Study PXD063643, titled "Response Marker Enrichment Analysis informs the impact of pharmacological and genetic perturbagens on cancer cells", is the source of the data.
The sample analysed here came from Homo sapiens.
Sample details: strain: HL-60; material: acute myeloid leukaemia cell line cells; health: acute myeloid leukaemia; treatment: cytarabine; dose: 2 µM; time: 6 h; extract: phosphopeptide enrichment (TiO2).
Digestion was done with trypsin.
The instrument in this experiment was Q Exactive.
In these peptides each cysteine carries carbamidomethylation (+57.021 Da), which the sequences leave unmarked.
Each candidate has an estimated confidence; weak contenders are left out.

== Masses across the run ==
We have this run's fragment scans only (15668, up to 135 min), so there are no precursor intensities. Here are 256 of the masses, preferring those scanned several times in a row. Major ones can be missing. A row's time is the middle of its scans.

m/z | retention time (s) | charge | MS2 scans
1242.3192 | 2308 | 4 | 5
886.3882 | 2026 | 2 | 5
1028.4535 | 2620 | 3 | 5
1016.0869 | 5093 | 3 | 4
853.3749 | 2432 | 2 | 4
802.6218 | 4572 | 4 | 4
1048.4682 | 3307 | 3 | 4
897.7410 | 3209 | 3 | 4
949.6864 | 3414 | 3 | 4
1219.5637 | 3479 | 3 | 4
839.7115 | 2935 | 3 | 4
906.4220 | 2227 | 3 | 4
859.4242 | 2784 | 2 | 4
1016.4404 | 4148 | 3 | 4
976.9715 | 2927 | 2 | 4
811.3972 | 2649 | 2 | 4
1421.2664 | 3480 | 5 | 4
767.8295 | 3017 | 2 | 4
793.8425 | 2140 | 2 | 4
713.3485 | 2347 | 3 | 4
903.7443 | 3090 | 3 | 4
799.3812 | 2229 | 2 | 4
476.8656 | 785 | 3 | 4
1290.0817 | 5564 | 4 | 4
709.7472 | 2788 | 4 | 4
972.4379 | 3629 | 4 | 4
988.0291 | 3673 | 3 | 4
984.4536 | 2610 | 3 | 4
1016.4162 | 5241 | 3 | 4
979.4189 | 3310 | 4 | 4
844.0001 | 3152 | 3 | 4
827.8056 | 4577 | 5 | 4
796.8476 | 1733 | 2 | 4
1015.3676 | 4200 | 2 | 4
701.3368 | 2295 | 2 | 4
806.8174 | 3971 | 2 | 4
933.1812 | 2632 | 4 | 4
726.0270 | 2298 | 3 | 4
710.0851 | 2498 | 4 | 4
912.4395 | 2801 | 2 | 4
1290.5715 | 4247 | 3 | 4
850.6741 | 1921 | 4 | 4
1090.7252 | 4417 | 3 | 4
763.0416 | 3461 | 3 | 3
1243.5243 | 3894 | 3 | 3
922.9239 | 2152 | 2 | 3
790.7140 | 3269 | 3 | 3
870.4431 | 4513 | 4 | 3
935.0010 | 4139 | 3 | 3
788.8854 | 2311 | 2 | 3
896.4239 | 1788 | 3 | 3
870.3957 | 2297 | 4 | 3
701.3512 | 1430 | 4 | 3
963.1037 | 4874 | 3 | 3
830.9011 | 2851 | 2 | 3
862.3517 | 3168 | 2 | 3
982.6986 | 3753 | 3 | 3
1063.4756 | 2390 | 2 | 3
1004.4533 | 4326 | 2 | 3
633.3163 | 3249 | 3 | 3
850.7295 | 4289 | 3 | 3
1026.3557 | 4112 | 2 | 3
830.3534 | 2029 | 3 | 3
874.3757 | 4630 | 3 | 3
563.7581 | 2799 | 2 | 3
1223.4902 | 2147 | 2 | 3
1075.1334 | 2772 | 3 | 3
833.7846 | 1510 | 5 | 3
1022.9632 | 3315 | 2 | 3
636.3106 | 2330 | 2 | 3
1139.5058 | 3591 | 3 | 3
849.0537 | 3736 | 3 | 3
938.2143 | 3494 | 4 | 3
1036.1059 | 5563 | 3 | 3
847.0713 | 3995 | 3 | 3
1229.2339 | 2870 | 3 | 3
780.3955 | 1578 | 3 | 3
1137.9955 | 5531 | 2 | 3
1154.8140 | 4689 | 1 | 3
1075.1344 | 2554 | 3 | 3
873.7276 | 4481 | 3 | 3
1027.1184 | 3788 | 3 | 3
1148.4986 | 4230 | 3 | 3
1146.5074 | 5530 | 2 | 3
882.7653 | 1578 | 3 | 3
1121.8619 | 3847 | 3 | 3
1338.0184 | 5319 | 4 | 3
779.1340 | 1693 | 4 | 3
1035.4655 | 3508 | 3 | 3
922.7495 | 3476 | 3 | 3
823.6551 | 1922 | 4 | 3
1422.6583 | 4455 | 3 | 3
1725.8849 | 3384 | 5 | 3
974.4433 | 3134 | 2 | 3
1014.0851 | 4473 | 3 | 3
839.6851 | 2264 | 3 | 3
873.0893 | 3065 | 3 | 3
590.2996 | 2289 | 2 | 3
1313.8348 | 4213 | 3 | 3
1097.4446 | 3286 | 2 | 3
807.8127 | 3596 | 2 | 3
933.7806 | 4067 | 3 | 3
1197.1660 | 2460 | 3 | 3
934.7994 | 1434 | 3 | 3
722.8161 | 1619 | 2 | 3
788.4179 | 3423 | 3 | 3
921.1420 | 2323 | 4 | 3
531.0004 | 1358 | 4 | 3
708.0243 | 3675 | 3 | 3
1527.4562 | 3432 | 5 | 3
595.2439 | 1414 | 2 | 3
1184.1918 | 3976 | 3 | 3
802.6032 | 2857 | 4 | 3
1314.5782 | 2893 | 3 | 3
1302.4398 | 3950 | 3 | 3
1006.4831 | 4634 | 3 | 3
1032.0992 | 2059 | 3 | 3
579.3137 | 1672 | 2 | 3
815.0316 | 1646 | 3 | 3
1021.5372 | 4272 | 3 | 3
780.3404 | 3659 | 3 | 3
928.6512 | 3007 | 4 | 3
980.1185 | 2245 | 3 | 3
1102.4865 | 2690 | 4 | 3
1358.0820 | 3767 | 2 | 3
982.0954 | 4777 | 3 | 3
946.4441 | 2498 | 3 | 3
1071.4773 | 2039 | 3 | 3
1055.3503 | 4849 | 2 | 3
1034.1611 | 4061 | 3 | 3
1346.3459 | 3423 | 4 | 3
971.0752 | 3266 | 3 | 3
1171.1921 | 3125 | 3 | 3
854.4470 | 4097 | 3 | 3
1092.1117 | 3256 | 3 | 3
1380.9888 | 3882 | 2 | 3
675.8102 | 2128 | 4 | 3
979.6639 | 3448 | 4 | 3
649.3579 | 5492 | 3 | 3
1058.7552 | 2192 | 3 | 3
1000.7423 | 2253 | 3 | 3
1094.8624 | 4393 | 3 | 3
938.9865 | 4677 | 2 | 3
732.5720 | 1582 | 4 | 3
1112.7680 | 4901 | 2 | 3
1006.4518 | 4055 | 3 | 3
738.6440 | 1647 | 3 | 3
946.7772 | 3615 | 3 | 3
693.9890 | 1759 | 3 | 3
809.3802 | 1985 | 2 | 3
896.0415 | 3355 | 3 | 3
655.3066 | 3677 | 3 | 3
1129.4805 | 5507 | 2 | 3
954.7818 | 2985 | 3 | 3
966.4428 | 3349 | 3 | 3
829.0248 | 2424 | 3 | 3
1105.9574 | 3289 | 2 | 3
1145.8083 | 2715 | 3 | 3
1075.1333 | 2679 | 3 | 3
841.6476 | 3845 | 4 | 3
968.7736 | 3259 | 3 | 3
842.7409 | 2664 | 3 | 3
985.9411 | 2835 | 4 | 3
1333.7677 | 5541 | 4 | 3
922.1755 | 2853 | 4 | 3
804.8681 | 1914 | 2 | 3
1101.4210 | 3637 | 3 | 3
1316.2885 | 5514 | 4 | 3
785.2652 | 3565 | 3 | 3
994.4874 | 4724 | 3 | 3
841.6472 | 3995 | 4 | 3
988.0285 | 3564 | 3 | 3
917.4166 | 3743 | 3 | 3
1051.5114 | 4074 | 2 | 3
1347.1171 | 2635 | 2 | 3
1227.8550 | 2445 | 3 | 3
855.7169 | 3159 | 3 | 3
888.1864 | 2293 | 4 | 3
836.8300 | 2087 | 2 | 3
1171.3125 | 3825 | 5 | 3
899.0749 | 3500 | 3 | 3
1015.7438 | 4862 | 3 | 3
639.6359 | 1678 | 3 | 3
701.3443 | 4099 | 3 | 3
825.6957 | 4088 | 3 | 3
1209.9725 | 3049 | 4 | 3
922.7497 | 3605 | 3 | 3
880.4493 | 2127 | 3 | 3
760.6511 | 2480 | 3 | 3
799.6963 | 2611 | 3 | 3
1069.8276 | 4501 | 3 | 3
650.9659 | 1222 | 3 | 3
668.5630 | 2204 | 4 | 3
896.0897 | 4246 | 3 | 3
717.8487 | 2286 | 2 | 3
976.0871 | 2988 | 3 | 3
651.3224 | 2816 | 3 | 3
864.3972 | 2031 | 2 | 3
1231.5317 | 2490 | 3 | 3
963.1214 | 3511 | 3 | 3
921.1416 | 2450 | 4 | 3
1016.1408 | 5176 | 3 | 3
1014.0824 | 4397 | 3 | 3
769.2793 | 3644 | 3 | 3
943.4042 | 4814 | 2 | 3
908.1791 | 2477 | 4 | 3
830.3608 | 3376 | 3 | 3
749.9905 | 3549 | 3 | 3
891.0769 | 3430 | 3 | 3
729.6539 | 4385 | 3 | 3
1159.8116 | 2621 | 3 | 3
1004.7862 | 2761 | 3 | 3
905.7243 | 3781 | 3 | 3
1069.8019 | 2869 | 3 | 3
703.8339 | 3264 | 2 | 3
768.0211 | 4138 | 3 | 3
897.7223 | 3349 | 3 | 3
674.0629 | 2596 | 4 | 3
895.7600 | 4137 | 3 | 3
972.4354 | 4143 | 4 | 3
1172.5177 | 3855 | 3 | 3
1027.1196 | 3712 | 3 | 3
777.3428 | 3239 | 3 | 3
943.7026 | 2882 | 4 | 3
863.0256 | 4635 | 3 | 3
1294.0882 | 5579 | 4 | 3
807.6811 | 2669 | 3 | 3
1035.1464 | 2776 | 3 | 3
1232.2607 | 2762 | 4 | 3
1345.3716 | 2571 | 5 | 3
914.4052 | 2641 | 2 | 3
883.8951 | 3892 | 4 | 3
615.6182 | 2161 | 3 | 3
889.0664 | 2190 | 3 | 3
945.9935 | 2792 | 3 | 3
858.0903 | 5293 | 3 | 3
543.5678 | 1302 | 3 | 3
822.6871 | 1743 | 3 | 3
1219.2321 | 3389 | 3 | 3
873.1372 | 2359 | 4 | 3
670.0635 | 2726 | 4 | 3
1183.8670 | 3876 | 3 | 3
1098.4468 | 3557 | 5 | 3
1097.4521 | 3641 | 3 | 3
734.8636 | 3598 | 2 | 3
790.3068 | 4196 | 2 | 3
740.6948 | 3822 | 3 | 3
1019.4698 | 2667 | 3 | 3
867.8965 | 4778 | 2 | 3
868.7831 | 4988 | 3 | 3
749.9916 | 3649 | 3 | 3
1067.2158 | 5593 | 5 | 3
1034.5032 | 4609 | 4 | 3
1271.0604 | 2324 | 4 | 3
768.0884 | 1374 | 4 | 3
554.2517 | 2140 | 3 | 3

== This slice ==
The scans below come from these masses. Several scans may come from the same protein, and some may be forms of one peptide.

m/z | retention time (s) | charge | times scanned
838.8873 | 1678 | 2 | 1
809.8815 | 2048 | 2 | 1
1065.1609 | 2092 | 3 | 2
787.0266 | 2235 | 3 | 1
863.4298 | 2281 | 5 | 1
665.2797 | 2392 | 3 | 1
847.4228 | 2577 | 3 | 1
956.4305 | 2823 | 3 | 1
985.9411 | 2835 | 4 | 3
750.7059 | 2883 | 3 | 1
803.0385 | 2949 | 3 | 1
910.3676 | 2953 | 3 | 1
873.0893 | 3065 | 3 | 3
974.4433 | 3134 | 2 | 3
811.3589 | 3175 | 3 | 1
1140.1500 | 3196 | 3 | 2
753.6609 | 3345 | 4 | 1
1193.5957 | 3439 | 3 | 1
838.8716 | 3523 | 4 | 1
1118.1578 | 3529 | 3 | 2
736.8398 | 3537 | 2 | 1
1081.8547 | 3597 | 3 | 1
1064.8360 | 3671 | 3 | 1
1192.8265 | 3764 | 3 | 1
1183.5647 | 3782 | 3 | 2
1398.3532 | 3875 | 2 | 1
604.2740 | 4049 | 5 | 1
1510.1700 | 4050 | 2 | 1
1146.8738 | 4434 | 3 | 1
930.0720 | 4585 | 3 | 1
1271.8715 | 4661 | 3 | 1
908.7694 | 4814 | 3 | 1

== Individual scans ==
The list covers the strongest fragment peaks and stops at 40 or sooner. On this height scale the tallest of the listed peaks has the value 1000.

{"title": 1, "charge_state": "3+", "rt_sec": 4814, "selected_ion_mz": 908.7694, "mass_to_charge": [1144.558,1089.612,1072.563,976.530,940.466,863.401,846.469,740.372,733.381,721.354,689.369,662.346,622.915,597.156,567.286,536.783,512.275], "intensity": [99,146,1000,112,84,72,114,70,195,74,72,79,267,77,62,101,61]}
What each peak is: 662.346 = y6, 733.381 = y7, 846.469 = y8, 1072.563 = y10, 536.783 = y10^2
Hits: {"S[Phospho]PDVISSASTALSQDIPEIASEALSR": 0.15, "SPDVISSASTALS[Phospho]QDIPEIASEALSR": 0.10, "SPDVISS[Phospho]ASTALSQDIPEIASEALSR": 0.10, "SPDVISSAS[Phospho]TALSQDIPEIASEALSR": 0.10}
Source protein: Enhancer of mRNA-decapping protein 4 (EDC4, Q6P2E9), if the peptide is right

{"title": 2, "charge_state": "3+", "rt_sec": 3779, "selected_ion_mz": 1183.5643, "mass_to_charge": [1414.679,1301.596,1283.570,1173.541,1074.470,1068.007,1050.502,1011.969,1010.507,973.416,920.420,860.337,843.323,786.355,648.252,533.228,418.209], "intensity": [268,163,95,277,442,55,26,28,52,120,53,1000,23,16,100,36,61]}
What each peak is: 418.209 = y3, 533.228 = y4, 648.252 = y5, 860.337 = y7, 973.416 = y8, 1074.470 = y9, 1173.541 = y10, 1301.596 = y11, 1414.679 = y12, 920.420 = b8, 1068.007 = b20^2, 843.323 = y7-NH3, 1283.570 = y11-H2O
Hits: {"KINSS[Phospho]PNVNTTASGVEDLNIIQVTIPDDDNER": 0.65, "KINS[Phospho]SPNVNTTASGVEDLNIIQVTIPDDDNER": 0.20}
Source protein: General transcription factor II-I (GTF2I, P78347)

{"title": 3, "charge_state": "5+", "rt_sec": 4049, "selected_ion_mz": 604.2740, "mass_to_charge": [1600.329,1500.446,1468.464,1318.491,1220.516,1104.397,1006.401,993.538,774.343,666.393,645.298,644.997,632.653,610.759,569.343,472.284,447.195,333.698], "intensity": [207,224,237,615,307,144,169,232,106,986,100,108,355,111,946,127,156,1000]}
What each peak is: 472.284 = y4, 569.343 = y5, 666.393 = y6, 333.698 = y6^2, 993.538 = y9, 1104.397 = b9, 1318.491 = b11, 1006.401 = b9-H3PO4, 1220.516 = b11-H3PO4, 610.759 = b11-H3PO4^2
Hits: {"KTS[Phospho]FDQDSDVDIFPSDFPTEPPSLPR": 0.30, "KT[Phospho]SFDQDSDVDIFPSDFPTEPPSLPR": 0.20, "KTSFDQDS[Phospho]DVDIFPSDFPTEPPSLPR": 0.10}
Source protein: DNA topoisomerase 2-beta (TOP2B, Q02880), if the peptide is right

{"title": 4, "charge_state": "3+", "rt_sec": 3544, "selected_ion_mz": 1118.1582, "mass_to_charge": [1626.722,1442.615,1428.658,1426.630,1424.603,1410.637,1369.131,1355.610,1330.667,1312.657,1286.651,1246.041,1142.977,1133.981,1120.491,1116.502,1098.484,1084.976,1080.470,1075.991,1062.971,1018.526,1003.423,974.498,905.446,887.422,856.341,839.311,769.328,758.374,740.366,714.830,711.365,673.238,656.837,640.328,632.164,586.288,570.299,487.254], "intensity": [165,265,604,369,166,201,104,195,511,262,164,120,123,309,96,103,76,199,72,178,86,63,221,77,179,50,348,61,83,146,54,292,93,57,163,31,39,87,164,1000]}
What each peak is: 487.254 = y5, 769.328 = y7, 856.341 = y8, 1003.423 = y9, 1116.502 = y10, 1428.658 = y14, 714.830 = y14^2, 570.299 = y6-H3PO4, 758.374 = y8-H3PO4, 905.446 = y9-H3PO4, 1018.526 = y10-H3PO4, 1098.484 = y10-H2O, 1330.667 = y14-H3PO4, 1410.637 = y14-H2O, 1142.977 = y21-H3PO4^2, 640.328 = b7-H2O, 711.365 = b8-H2O, 1424.603 = b26-H2O^2
Hits: {"TVAISDAAQLPHDY[Phospho]CTTPGGTLFSTT[Phospho]PGGTR": 0.25, "T[Phospho]VAISDAAQLPHDYCTTPGGTLFSTT[Phospho]PGGTR": 0.25, "TVAIS[Phospho]DAAQLPHDYCTTPGGTLFSTT[Phospho]PGGTR": 0.20, "TVAISDAAQLPHDYCTT[Phospho]PGGTLFSTT[Phospho]PGGTR": 0.15}
Source protein: Eukaryotic translation initiation factor 4E-binding protein 2 (EIF4EBP2, Q13542)

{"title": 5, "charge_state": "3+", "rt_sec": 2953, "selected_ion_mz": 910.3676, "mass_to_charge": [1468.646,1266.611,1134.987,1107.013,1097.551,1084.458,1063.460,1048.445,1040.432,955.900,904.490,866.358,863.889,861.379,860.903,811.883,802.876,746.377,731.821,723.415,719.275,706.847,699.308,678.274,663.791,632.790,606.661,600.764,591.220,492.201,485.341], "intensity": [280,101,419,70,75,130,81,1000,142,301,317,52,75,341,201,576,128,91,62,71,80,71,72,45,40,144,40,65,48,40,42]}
What each peak is: 746.377 = y6, 1266.611 = y10, 1468.646 = y12, 863.889 = y14^2, 955.900 = y16-H3PO4^2, 1084.458 = y18-H3PO4^2, 1134.987 = y19-H3PO4^2
Hits: {"NTFTAWS[Phospho]DEESDYEIDDRDVNK": 0.85, "NTFTAWSDEES[Phospho]DYEIDDRDVNK": 0.05}
Source protein: La-related protein 1 (LARP1, Q6PKG0)

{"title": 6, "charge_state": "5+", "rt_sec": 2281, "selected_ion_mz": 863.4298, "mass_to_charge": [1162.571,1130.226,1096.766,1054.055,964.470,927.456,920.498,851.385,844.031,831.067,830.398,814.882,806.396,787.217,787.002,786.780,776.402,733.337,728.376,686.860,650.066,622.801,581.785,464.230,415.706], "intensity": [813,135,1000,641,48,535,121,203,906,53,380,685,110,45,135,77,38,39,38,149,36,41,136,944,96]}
What each peak is: 1162.571 = y10, 581.785 = y10^2, 830.398 = b7, 776.402 = b14-NH3^2
Hits: {"DIVIEMEDTKPLLASKCLSSMSTALSKMAS[Phospho]PATVHLTEK": 0.35, "ATPDPDPEDRGPRPGSPSALLPGPGRPPPPPT[Phospho]KPPETEAQR at M+1": 0.15, "DIVIEMEDTKPLLASKCLSSMSTALSKMASPATVHLT[Phospho]EK": 0.10, "DIVIEMEDTKPLLASKCLSSMSTALSKMASPAT[Phospho]VHLTEK": 0.10}
Source protein: Isoform 3 of Myoferlin (MYOF, Q9NZM1-3), if the peptide is right

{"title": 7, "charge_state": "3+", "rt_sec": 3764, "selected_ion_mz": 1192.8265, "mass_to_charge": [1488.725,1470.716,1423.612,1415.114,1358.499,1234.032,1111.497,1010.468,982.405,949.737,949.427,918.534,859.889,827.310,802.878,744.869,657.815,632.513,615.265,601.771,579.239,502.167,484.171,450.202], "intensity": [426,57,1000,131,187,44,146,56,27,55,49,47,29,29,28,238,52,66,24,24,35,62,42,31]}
What each peak is: 918.534 = y7, 1488.725 = y12, 744.869 = y12^2, 859.889 = y14^2, 1010.468 = y17^2, 1111.497 = y19^2, 1470.716 = y12-H2O, 1423.612 = y25-H3PO4^2, 615.265 = b6-H2O
Hits: {"DSTESIPVS[Phospho]DEDSDAMVDDPNDEDFVPFRPR": 0.55}
Source protein: Zinc finger MYM-type protein 3 (ZMYM3, Q14202), if the peptide is right

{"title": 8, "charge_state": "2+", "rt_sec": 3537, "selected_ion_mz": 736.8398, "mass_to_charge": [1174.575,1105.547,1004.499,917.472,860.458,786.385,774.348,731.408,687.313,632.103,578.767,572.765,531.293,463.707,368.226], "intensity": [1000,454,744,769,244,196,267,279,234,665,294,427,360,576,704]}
What each peak is: 368.226 = y3, 531.293 = y4, 731.408 = y6, 860.458 = y7, 917.472 = y8, 1004.499 = y9, 1105.547 = y10, 1174.575 = y11-H3PO4, 572.765 = b11-H3PO4^2
Hits: {"SLS[Phospho]TSGESLYHVL": 0.50, "S[Phospho]LSTSGESLYHVL": 0.45}
Source protein: DnaJ homolog subfamily C member 5 (DNAJC5, Q9H3Z4)

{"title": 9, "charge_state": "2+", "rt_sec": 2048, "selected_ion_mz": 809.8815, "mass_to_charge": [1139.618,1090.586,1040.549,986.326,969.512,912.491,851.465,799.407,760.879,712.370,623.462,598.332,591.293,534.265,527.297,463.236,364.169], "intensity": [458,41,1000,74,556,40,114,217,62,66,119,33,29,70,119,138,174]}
What each peak is: 527.297 = y5, 598.332 = y6, 712.370 = y7, 799.407 = y8, 912.491 = y9, 969.512 = y10, 1040.549 = y11, 1139.618 = y12
Hits: {"SS[Phospho]PGAVAGLSNAPGTPR": 0.75, "S[Phospho]SPGAVAGLSNAPGTPR": 0.25}
Source protein: Single-stranded DNA-binding protein 4 (SSBP4, Q9BWG4)

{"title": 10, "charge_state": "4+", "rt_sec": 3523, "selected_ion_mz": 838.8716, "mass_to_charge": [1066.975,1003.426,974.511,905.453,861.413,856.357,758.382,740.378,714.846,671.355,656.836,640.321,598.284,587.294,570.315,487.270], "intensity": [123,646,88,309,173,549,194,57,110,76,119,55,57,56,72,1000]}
What each peak is: 487.270 = y5, 856.357 = y8, 1003.426 = y9, 587.294 = b6, 671.355 = y7-H3PO4, 758.382 = y8-H3PO4, 905.453 = y9-H3PO4, 640.321 = b7-H2O
Hits: {"TVAISDAAQLPHDYCTT[Phospho]PGGTLFSTT[Phospho]PGGTR": 0.20, "TVAIS[Phospho]DAAQLPHDYCTTPGGTLFSTT[Phospho]PGGTR": 0.05, "TVAISDAAQLPHDY[Phospho]CTTPGGTLFSTT[Phospho]PGGTR": 0.05, "T[Phospho]VAISDAAQLPHDYCTTPGGTLFSTT[Phospho]PGGTR": 0.05}
Source protein: Eukaryotic translation initiation factor 4E-binding protein 2 (EIF4EBP2, Q13542), if the peptide is right

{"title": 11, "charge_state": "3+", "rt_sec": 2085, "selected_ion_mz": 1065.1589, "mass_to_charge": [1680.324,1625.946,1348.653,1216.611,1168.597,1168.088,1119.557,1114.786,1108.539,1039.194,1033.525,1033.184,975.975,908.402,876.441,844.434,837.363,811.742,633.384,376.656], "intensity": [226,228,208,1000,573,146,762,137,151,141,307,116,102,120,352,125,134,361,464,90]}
What each peak is: 837.363 = y9, 908.402 = y10, 1108.539 = y12, 1119.557 = y24^2, 1168.088 = y25^2, 1216.611 = y26^2
Hits: {"[Acetyl]-S[Phospho]SAAEPPPPPPPESAPSKPAASIASGGSNSSNK": 0.40, "[Acetyl]-SS[Phospho]AAEPPPPPPPESAPSKPAASIASGGSNSSNK": 0.20}
Source protein: SWI/SNF-related matrix-associated actin-dependent regulator of chromatin subfamily A member 5 (SMARCA5, O60264), if the peptide is right

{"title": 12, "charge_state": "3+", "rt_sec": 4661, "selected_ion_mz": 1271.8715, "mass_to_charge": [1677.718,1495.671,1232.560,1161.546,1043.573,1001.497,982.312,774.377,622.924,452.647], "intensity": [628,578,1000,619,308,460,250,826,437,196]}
What each peak is: 774.377 = y6, 1001.497 = y8, 1161.546 = y9, 1232.560 = y10
Hits: {"TQEDEEEISTS[Phospho]PGVSEFVSDAFDACNLNQEDLR at M+2": 0.25, "TQEDEEEISTSPGVSEFVS[Phospho]DAFDACNLNQEDLR at M+2": 0.15, "TQEDEEEISTSPGVS[Phospho]EFVSDAFDACNLNQEDLR at M+2": 0.05, "TQEDEEEIS[Phospho]TSPGVSEFVSDAFDACNLNQEDLR at M+2": 0.05}
Source protein: Synapse-associated protein 1 (SYAP1, Q96A49), if the peptide is right

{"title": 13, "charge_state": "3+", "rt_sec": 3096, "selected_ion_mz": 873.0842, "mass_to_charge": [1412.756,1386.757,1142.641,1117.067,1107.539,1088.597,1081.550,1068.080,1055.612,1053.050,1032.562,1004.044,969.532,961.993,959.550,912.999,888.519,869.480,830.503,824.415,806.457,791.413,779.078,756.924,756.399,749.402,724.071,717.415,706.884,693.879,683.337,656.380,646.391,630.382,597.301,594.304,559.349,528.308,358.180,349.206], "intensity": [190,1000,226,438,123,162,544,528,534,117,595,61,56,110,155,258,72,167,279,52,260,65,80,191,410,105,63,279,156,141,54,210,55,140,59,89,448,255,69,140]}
What each peak is: 349.206 = y3, 559.349 = y5, 630.382 = y6, 717.415 = y7, 830.503 = y8, 1055.612 = y10, 528.308 = y10^2, 1142.641 = y11, 1386.757 = y13, 693.879 = y13^2, 806.457 = y15^2, 961.993 = y18^2, 869.480 = y17-H3PO4^2, 912.999 = y18-H3PO4^2, 969.532 = y19-H3PO4^2, 1053.050 = y20-H3PO4^2, 1081.550 = y21-H3PO4^2, 1117.067 = y22-H3PO4^2, 597.301 = b7-H3PO4
Hits: {"TGQAGS[Phospho]LSGS[Phospho]PKPFSPQLSAPITTK": 0.95}
Source protein: MYND-type zinc finger-containing chromatin reader ZMYND8 (ZMYND8, Q9ULU4)

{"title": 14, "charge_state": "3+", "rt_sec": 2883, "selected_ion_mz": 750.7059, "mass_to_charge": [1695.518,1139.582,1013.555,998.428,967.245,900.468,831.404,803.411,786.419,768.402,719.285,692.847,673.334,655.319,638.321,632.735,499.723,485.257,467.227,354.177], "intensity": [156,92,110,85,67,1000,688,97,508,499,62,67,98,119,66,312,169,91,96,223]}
What each peak is: 998.428 = y8, 499.723 = y8^2, 485.257 = b4, 673.334 = b6, 786.419 = b7, 1139.582 = b10, 803.411 = y7-H3PO4, 900.468 = y8-H3PO4, 1013.555 = y9-H3PO4, 655.319 = b6-H2O, 768.402 = b7-H2O, 354.177 = int PQQ
Hits: {"FSHLTSLPQQLPS[Phospho]QQLMSK": 0.50, "FSHLTSLPQQLPSQQLMS[Phospho]K": 0.40}
Source protein: La-related protein 1 (LARP1, Q6PKG0)

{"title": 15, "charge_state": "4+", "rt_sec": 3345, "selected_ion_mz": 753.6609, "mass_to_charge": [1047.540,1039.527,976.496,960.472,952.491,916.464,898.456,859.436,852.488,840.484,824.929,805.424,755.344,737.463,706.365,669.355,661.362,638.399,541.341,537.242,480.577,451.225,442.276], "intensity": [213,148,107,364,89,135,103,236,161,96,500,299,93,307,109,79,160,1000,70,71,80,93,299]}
What each peak is: 442.276 = y4, 541.341 = y5, 638.399 = y6, 737.463 = y7, 852.488 = y8
Hits: {"S[Phospho]KPIPIMPASPQKGHAVNLLDVPVPVAR": 0.30, "SKPIPIMPAS[Phospho]PQKGHAVNLLDVPVPVAR": 0.30}
Source protein: Dynamin-1-like protein (DNM1L, O00429), if the peptide is right

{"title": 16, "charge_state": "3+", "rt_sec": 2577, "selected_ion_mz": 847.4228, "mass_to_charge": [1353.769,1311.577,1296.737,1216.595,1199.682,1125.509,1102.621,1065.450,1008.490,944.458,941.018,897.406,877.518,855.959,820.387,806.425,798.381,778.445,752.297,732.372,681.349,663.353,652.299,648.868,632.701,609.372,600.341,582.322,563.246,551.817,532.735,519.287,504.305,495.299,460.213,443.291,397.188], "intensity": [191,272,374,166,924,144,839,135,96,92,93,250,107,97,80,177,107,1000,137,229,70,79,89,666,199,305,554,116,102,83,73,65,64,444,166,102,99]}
What each peak is: 495.299 = y5, 582.322 = y6, 778.445 = y8, 877.518 = y9, 1102.621 = y11, 551.817 = y11^2, 1199.682 = y12, 600.341 = y12^2, 1296.737 = y13, 648.868 = y13^2, 1353.769 = y14, 681.349 = b7, 663.353 = b7-H2O
Hits: {"NLSPTPAS[Phospho]PNQGPPPQVPVSPGPPK": 0.35, "NLS[Phospho]PTPASPNQGPPPQVPVSPGPPK": 0.30, "NLSPT[Phospho]PASPNQGPPPQVPVSPGPPK": 0.20}
Source protein: Endoplasmic reticulum junction formation protein lunapark (LNPK, Q9C0E8)

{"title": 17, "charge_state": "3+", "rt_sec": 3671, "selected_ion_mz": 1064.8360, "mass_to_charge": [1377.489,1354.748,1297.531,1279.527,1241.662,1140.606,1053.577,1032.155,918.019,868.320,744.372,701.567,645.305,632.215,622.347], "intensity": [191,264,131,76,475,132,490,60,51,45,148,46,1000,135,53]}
What each peak is: 645.305 = y6, 744.372 = y7, 1053.577 = y10, 1140.606 = y11, 1241.662 = y12, 1354.748 = y13
Hits: {"QEKADTQDEWT[Phospho]PGTAVLTSPVLVPGCPSK at M+1": 0.40, "QEKADT[Phospho]QDEWTPGTAVLTSPVLVPGCPSK at M+1": 0.10, "QEKADTQDEWTPGT[Phospho]AVLTSPVLVPGCPSK at M+1": 0.05}
Source protein: Methyl-CpG-binding domain protein 1 (MBD1, Q9UIS9), if the peptide is right

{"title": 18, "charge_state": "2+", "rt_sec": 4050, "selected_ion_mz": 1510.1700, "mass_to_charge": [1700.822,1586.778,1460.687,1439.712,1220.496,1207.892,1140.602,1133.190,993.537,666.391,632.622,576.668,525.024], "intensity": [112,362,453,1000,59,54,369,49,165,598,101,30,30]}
What each peak is: 666.391 = y6, 993.537 = y9, 1140.602 = y10, 1439.712 = y13, 1586.778 = y14, 1220.496 = b11-H3PO4
Hits: {"KTSFDQDS[Phospho]DVDIFPSDFPTEPPSLPR at M+2": 0.25, "KTS[Phospho]FDQDSDVDIFPSDFPTEPPSLPR at M+2": 0.20, "KT[Phospho]SFDQDSDVDIFPSDFPTEPPSLPR at M+2": 0.10}
Source protein: DNA topoisomerase 2-beta (TOP2B, Q02880), if the peptide is right

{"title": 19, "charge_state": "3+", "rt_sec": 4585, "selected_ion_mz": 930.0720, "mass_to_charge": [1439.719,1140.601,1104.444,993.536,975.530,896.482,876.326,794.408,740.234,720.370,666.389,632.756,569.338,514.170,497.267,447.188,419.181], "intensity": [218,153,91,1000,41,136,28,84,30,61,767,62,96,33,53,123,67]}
What each peak is: 569.338 = y5, 666.389 = y6, 896.482 = y8, 993.536 = y9, 497.267 = y9^2, 1140.601 = y10, 1439.719 = y13, 720.370 = y13^2, 975.530 = y9-H2O, 876.326 = b8-H3PO4, 1104.444 = b10-H3PO4, 447.188 = int FPSD
Hits: {"SFDQDS[Phospho]DVDIFPSDFPTEPPSLPR": 0.45, "S[Phospho]FDQDSDVDIFPSDFPTEPPSLPR": 0.45}
Source protein: DNA topoisomerase 2-beta (TOP2B, Q02880)

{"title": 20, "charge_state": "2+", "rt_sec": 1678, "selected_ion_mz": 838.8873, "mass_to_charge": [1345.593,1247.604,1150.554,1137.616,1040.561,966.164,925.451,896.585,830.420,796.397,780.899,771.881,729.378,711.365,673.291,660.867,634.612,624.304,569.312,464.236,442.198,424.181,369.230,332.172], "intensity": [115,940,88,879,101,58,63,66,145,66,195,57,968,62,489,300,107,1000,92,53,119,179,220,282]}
What each peak is: 464.236 = y4, 729.378 = y7, 830.420 = y8, 1040.561 = y10, 1137.616 = y11, 569.312 = y11^2, 711.365 = y7-H2O, 442.198 = b5-H3PO4
Hits: {"TPSSS[Phospho]PPITPPASETK": 0.35, "T[Phospho]PSSSPPITPPASETK": 0.30, "TPS[Phospho]SSPPITPPASETK": 0.15, "TPSS[Phospho]SPPITPPASETK": 0.10}
Source protein: Denticleless protein homolog (DTL, Q9NZJ0)

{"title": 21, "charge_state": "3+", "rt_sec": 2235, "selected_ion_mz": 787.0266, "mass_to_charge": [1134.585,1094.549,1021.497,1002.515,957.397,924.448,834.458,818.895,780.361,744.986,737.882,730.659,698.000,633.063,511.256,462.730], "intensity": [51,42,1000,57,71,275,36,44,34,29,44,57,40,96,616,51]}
What each peak is: 924.448 = y7, 462.730 = y7^2, 1021.497 = y8, 511.256 = y8^2, 1134.585 = y9, 818.895 = y14-H3PO4^2
Hits: {"VAPQNDS[Phospho]FGTQLPPMHQQQR": 0.40, "VAPQNDSFGT[Phospho]QLPPMHQQQR": 0.20}
Source protein: Isoform 2 of Far upstream element-binding protein 1 (FUBP1, Q96AE4-2), if the peptide is right

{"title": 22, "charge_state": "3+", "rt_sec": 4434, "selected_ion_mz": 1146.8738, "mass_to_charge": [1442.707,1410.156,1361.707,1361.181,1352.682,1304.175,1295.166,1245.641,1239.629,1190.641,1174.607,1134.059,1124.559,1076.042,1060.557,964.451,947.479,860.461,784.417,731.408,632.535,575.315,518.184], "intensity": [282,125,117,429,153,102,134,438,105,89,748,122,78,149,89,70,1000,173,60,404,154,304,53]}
What each peak is: 575.315 = y5, 731.408 = y7, 860.461 = y8, 947.479 = y9, 1060.557 = y10, 1174.607 = y11, 1245.641 = y12
Hits: {"SLEQYDQVLDGAHGASLT[Phospho]DLANLSEGVSLAER": 0.20, "SLEQYDQVLDGAHGAS[Phospho]LTDLANLSEGVSLAER": 0.20, "S[Phospho]LEQYDQVLDGAHGASLTDLANLSEGVSLAER": 0.10, "SLEQY[Phospho]DQVLDGAHGASLTDLANLSEGVSLAER": 0.05}
Source protein: Epidermal growth factor receptor substrate 15-like 1 (EPS15L1, Q9UBC2), if the peptide is right

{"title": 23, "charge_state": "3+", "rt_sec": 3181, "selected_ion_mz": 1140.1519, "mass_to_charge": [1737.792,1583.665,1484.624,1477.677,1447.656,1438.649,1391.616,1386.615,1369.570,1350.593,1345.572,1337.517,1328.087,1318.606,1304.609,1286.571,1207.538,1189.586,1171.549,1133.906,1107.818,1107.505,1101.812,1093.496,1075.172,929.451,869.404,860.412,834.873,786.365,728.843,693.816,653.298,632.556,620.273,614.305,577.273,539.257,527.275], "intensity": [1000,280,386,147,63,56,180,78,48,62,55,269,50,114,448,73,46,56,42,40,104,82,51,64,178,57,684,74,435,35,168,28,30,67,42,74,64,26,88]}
What each peak is: 527.275 = y5, 614.305 = y6, 929.451 = y9, 1207.538 = y11, 1304.609 = y12, 1391.616 = y13, 860.412 = b8, 1189.586 = b11, 1318.606 = b12, 1447.656 = b13, 1345.572 = b25^2, 1286.571 = y12-H2O, 786.365 = y15-H2O^2, 1171.549 = b11-H2O, 1107.505 = precursor-H3PO4^3
Hits: {"KALSEEMADTLEEGSAS[Phospho]PTSPDYSLDSPGPEK": 0.65, "KALSEEMADTLEEGSASPT[Phospho]SPDYSLDSPGPEK": 0.10, "KALSEEMADTLEEGS[Phospho]ASPTSPDYSLDSPGPEK": 0.10, "KALSEEMADTLEEGSASPTS[Phospho]PDYSLDSPGPEK": 0.05}
Source protein: SAM and SH3 domain-containing protein 3 (SASH3, O75995)

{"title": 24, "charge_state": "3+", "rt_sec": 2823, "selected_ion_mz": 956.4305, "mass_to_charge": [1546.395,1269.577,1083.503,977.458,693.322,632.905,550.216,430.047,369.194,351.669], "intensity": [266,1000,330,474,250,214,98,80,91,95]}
What each peak is: 1083.503 = y9, 1269.577 = y11, 351.669 = b7^2, 977.458 = b9, 693.322 = b13-H3PO4^2
Hits: {"HSTPHAAFQPNS[Phospho]QIGEEMSQNSFIK at M+2": 0.55}
Source protein: Apoptotic chromatin condensation inducer in the nucleus (ACIN1, Q9UKV3), if the peptide is right

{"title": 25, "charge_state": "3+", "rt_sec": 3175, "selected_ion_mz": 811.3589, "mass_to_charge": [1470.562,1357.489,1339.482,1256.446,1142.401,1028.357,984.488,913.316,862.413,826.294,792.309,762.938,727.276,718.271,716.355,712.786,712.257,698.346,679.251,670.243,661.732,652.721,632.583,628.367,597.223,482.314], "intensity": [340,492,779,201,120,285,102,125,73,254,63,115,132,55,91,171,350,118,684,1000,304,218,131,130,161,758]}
What each peak is: 716.355 = y7, 597.223 = b5, 712.257 = b6, 826.294 = b7, 913.316 = b8, 1028.357 = b9, 1142.401 = b10, 1256.446 = b11, 1357.489 = b12, 679.251 = b12^2, 1470.562 = b13, 698.346 = y7-H2O, 1339.482 = b12-H2O, 670.243 = b12-H2O^2, 727.276 = b13-NH3^2
Hits: {"HDSEQDNSDNNTIFVQGLGENV": 0.90}
Source protein: RNA-binding protein FUS (FUS, P35637)

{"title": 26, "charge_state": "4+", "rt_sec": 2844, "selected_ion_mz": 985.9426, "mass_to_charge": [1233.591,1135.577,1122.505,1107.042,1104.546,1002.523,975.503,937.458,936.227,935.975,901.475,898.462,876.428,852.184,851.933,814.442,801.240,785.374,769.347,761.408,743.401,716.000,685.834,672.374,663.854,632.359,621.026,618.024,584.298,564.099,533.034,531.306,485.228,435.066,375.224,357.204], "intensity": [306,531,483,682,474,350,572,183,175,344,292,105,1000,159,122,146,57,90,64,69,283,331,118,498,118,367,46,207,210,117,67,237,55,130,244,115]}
What each peak is: 375.224 = y3, 531.306 = y5, 632.359 = y6, 761.408 = y7, 876.428 = y8, 975.503 = y9, 1104.546 = y10, 1233.591 = y11, 485.228 = b5, 584.298 = b6, 785.374 = b8, 898.462 = b9, 743.401 = y7-H2O, 1122.505 = y20-H3PO4^2
Hits: {"VQGEAVSNIQENTQTPTVQEES[Phospho]EEEEVDETGVEVK": 0.50, "VQGEAVSNIQENTQTPT[Phospho]VQEESEEEEVDETGVEVK": 0.25, "VQGEAVSNIQENTQT[Phospho]PTVQEESEEEEVDETGVEVK": 0.10}
Source protein: Nascent polypeptide-associated complex subunit alpha (NACA, Q13765)

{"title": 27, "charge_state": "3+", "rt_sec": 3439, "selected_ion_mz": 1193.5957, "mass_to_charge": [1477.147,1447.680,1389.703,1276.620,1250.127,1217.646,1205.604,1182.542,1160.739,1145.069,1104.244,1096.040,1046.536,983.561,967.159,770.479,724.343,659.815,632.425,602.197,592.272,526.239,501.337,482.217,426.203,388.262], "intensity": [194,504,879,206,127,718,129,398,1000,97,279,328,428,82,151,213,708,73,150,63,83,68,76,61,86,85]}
What each peak is: 388.262 = y4, 501.337 = y5, 770.479 = y8, 1205.604 = b11, 1276.620 = b12, 1389.703 = b13, 983.561 = y11-H3PO4, 1046.536 = y21-H3PO4^2
Hits: {"GDPQQQSITHIAIPQEAYNAVHVSGS[Phospho]PTALAAVK": 0.40, "GDPQQQSITHIAIPQEAYNAVHVS[Phospho]GSPTALAAVK": 0.20}
Source protein: Transcriptional regulator QRICH1 (QRICH1, Q2TAL8), if the peptide is right

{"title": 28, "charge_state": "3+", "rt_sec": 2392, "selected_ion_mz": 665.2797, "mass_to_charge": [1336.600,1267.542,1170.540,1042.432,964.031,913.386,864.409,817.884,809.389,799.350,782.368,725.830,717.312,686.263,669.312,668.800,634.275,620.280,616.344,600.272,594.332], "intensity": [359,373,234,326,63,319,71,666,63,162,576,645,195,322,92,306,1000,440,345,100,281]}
What each peak is: no ion series assigned
Hits: none found

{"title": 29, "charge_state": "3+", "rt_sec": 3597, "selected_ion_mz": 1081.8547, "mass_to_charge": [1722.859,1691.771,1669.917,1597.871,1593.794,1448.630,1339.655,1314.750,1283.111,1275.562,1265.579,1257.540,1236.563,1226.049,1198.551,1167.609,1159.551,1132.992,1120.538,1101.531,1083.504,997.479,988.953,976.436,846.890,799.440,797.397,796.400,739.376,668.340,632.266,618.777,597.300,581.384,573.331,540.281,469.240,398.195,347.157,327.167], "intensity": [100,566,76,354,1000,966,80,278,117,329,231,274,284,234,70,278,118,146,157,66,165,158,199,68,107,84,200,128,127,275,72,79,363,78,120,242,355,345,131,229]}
What each peak is: 668.340 = y11^2, 988.953 = y18^2, 1283.111 = y24^2, 1265.579 = b12, 1691.771 = b16, 1167.609 = b12-H3PO4, 1593.794 = b16-H3PO4, 797.397 = b16-H3PO4^2
Hits: {"S[Phospho]HSTIASLGLAFPSQNGSAAVGRWPS[Phospho]LVDR at M+2": 0.20, "S[Phospho]HSTIASLGLAFPSQNGS[Phospho]AAVGRWPSLVDR at M+2": 0.10, "S[Phospho]HSTIASLGLAFPS[Phospho]QNGSAAVGRWPSLVDR at M+2": 0.05}
Source protein: Lysosomal-trafficking regulator (LYST, Q99698), if the peptide is right

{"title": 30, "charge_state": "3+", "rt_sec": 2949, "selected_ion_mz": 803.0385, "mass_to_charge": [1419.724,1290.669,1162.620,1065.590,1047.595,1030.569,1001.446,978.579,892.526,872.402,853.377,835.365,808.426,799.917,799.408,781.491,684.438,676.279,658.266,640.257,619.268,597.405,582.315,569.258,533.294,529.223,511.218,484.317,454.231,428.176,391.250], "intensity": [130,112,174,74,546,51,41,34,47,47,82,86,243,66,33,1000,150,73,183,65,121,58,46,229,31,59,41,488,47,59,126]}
What each peak is: 484.317 = y4, 597.405 = y5, 684.438 = y6, 781.491 = y7, 391.250 = y7^2, 676.279 = b7, 872.402 = b9, 1001.446 = b10, 892.526 = y8-NH3, 978.579 = y9-H3PO4, 1065.590 = y10-H3PO4, 428.176 = b5-H2O, 529.223 = b6-H2O, 658.266 = b7-H2O, 454.231 = int PVEQ, 569.258 = int PVEQD
Hits: {"SGTAETEPVEQDSS[Phospho]QPSLPLVR": 0.50, "SGTAETEPVEQDS[Phospho]SQPSLPLVR": 0.35}
Source protein: TP53-binding protein 1 (TP53BP1, Q12888)

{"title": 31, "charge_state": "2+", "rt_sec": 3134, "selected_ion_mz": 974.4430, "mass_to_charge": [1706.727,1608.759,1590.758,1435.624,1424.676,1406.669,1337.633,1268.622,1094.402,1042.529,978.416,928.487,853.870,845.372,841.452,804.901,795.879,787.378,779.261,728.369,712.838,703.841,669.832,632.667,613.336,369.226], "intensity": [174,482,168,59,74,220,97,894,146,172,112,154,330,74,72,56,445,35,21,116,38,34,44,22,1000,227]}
What each peak is: 369.226 = y3, 613.336 = y5, 728.369 = y6, 841.452 = y7, 928.487 = y8, 1042.529 = y9, 1268.622 = y11, 1435.624 = y12, 1706.727 = y15, 853.870 = y15^2, 1337.633 = y12-H3PO4, 1424.676 = y13-H3PO4, 712.838 = y13-H3PO4^2, 1608.759 = y15-H3PO4
Hits: {"LQPSSS[Phospho]PENSLDPFPPR": 0.99}
Source protein: Ataxin-2-like protein (ATXN2L, Q8WWM7)

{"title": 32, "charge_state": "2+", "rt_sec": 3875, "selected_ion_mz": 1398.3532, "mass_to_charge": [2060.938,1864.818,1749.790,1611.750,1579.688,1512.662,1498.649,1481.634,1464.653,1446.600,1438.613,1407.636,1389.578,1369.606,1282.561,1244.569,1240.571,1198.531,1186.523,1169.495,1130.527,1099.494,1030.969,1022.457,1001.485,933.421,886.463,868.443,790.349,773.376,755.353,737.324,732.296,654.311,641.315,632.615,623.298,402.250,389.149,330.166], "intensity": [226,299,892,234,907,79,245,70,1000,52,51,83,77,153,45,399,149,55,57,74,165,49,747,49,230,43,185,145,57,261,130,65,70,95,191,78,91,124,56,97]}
What each peak is: no ion series assigned
Hits: not identified

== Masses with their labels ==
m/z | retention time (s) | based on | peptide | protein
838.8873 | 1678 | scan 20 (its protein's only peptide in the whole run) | TPSSS[Phospho]PPITPPASETK (site uncertain) | DTL (rests on one peptide)
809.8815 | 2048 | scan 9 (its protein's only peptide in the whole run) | SS[Phospho]PGAVAGLSNAPGTPR (site uncertain) | SSBP4 (rests on one peptide)
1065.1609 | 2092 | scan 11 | [Acetyl]-S[Phospho]SAAEPPPPPPPESAPSKPAASIASGGSNSSNK (only a guess) | SMARCA5, if the peptide is right
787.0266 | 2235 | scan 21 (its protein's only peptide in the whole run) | VAPQNDS[Phospho]FGTQLPPMHQQQR (only a guess) | FUBP1, if the peptide is right (rests on one peptide)
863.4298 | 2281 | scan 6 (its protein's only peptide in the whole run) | DIVIEMEDTKPLLASKCLSSMSTALSKMAS[Phospho]PATVHLTEK (only a guess) | MYOF, if the peptide is right (rests on one peptide)
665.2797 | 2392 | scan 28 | unknown | -
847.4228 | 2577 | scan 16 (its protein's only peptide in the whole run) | NLSPTPAS[Phospho]PNQGPPPQVPVSPGPPK (site uncertain) | LNPK (rests on one peptide)
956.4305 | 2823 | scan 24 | HSTPHAAFQPNS[Phospho]QIGEEMSQNSFIK at M+2 (uncertain) | ACIN1, if the peptide is right
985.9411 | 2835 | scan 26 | VQGEAVSNIQENTQTPTVQEES[Phospho]EEEEVDETGVEVK (site uncertain) | NACA
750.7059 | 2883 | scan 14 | FSHLTSLPQQLPS[Phospho]QQLMSK (site uncertain) | LARP1
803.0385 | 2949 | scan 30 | SGTAETEPVEQDSS[Phospho]QPSLPLVR (site uncertain) | TP53BP1
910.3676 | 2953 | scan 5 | NTFTAWS[Phospho]DEESDYEIDDRDVNK (site uncertain) | LARP1
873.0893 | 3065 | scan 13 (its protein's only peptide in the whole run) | TGQAGS[Phospho]LSGS[Phospho]PKPFSPQLSAPITTK | ZMYND8 (rests on one peptide)
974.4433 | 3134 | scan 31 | LQPSSS[Phospho]PENSLDPFPPR | ATXN2L
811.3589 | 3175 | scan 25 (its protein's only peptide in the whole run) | HDSEQDNSDNNTIFVQGLGENV | FUS (rests on one peptide)
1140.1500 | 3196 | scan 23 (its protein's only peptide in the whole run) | KALSEEMADTLEEGSAS[Phospho]PTSPDYSLDSPGPEK (site uncertain) | SASH3 (rests on one peptide)
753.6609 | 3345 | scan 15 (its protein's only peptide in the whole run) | S[Phospho]KPIPIMPASPQKGHAVNLLDVPVPVAR (only a guess) | DNM1L, if the peptide is right (rests on one peptide)
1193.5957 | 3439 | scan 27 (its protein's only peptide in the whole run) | GDPQQQSITHIAIPQEAYNAVHVSGS[Phospho]PTALAAVK (only a guess) | QRICH1, if the peptide is right (rests on one peptide)
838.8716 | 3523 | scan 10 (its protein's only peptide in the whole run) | TVAISDAAQLPHDYCTT[Phospho]PGGTLFSTT[Phospho]PGGTR (only a guess) | EIF4EBP2, if the peptide is right (rests on one peptide)
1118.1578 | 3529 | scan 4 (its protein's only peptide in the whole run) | TVAISDAAQLPHDY[Phospho]CTTPGGTLFSTT[Phospho]PGGTR (site uncertain) | EIF4EBP2 (rests on one peptide)
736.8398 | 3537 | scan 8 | SLS[Phospho]TSGESLYHVL (site uncertain) | DNAJC5
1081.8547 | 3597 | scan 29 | S[Phospho]HSTIASLGLAFPSQNGSAAVGRWPS[Phospho]LVDR at M+2 (only a guess) | LYST, if the peptide is right
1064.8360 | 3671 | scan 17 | QEKADTQDEWT[Phospho]PGTAVLTSPVLVPGCPSK at M+1 (only a guess) | MBD1, if the peptide is right
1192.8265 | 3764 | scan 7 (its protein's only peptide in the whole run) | DSTESIPVS[Phospho]DEDSDAMVDDPNDEDFVPFRPR (uncertain) | ZMYM3, if the peptide is right (rests on one peptide)
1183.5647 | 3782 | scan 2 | KINSS[Phospho]PNVNTTASGVEDLNIIQVTIPDDDNER (site uncertain) | GTF2I
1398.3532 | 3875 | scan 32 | unknown | -
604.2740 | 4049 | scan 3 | KTS[Phospho]FDQDSDVDIFPSDFPTEPPSLPR (only a guess) | TOP2B, if the peptide is right
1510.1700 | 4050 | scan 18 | KTSFDQDS[Phospho]DVDIFPSDFPTEPPSLPR at M+2 (only a guess) | TOP2B, if the peptide is right
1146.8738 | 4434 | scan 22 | SLEQYDQVLDGAHGASLT[Phospho]DLANLSEGVSLAER (only a guess) | EPS15L1, if the peptide is right
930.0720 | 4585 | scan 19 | SFDQDS[Phospho]DVDIFPSDFPTEPPSLPR (site uncertain) | TOP2B
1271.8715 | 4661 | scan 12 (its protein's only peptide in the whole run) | TQEDEEEISTS[Phospho]PGVSEFVSDAFDACNLNQEDLR at M+2 (only a guess) | SYAP1, if the peptide is right (rests on one peptide)
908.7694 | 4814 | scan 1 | S[Phospho]PDVISSASTALSQDIPEIASEALSR (only a guess) | EDC4, if the peptide is right

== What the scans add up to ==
- Scans 5 and 14: 2 peptides of La-related protein 1 (LARP1, Q6PKG0). These scans cover residues 579-597 and 621-642 of its 1096 residues.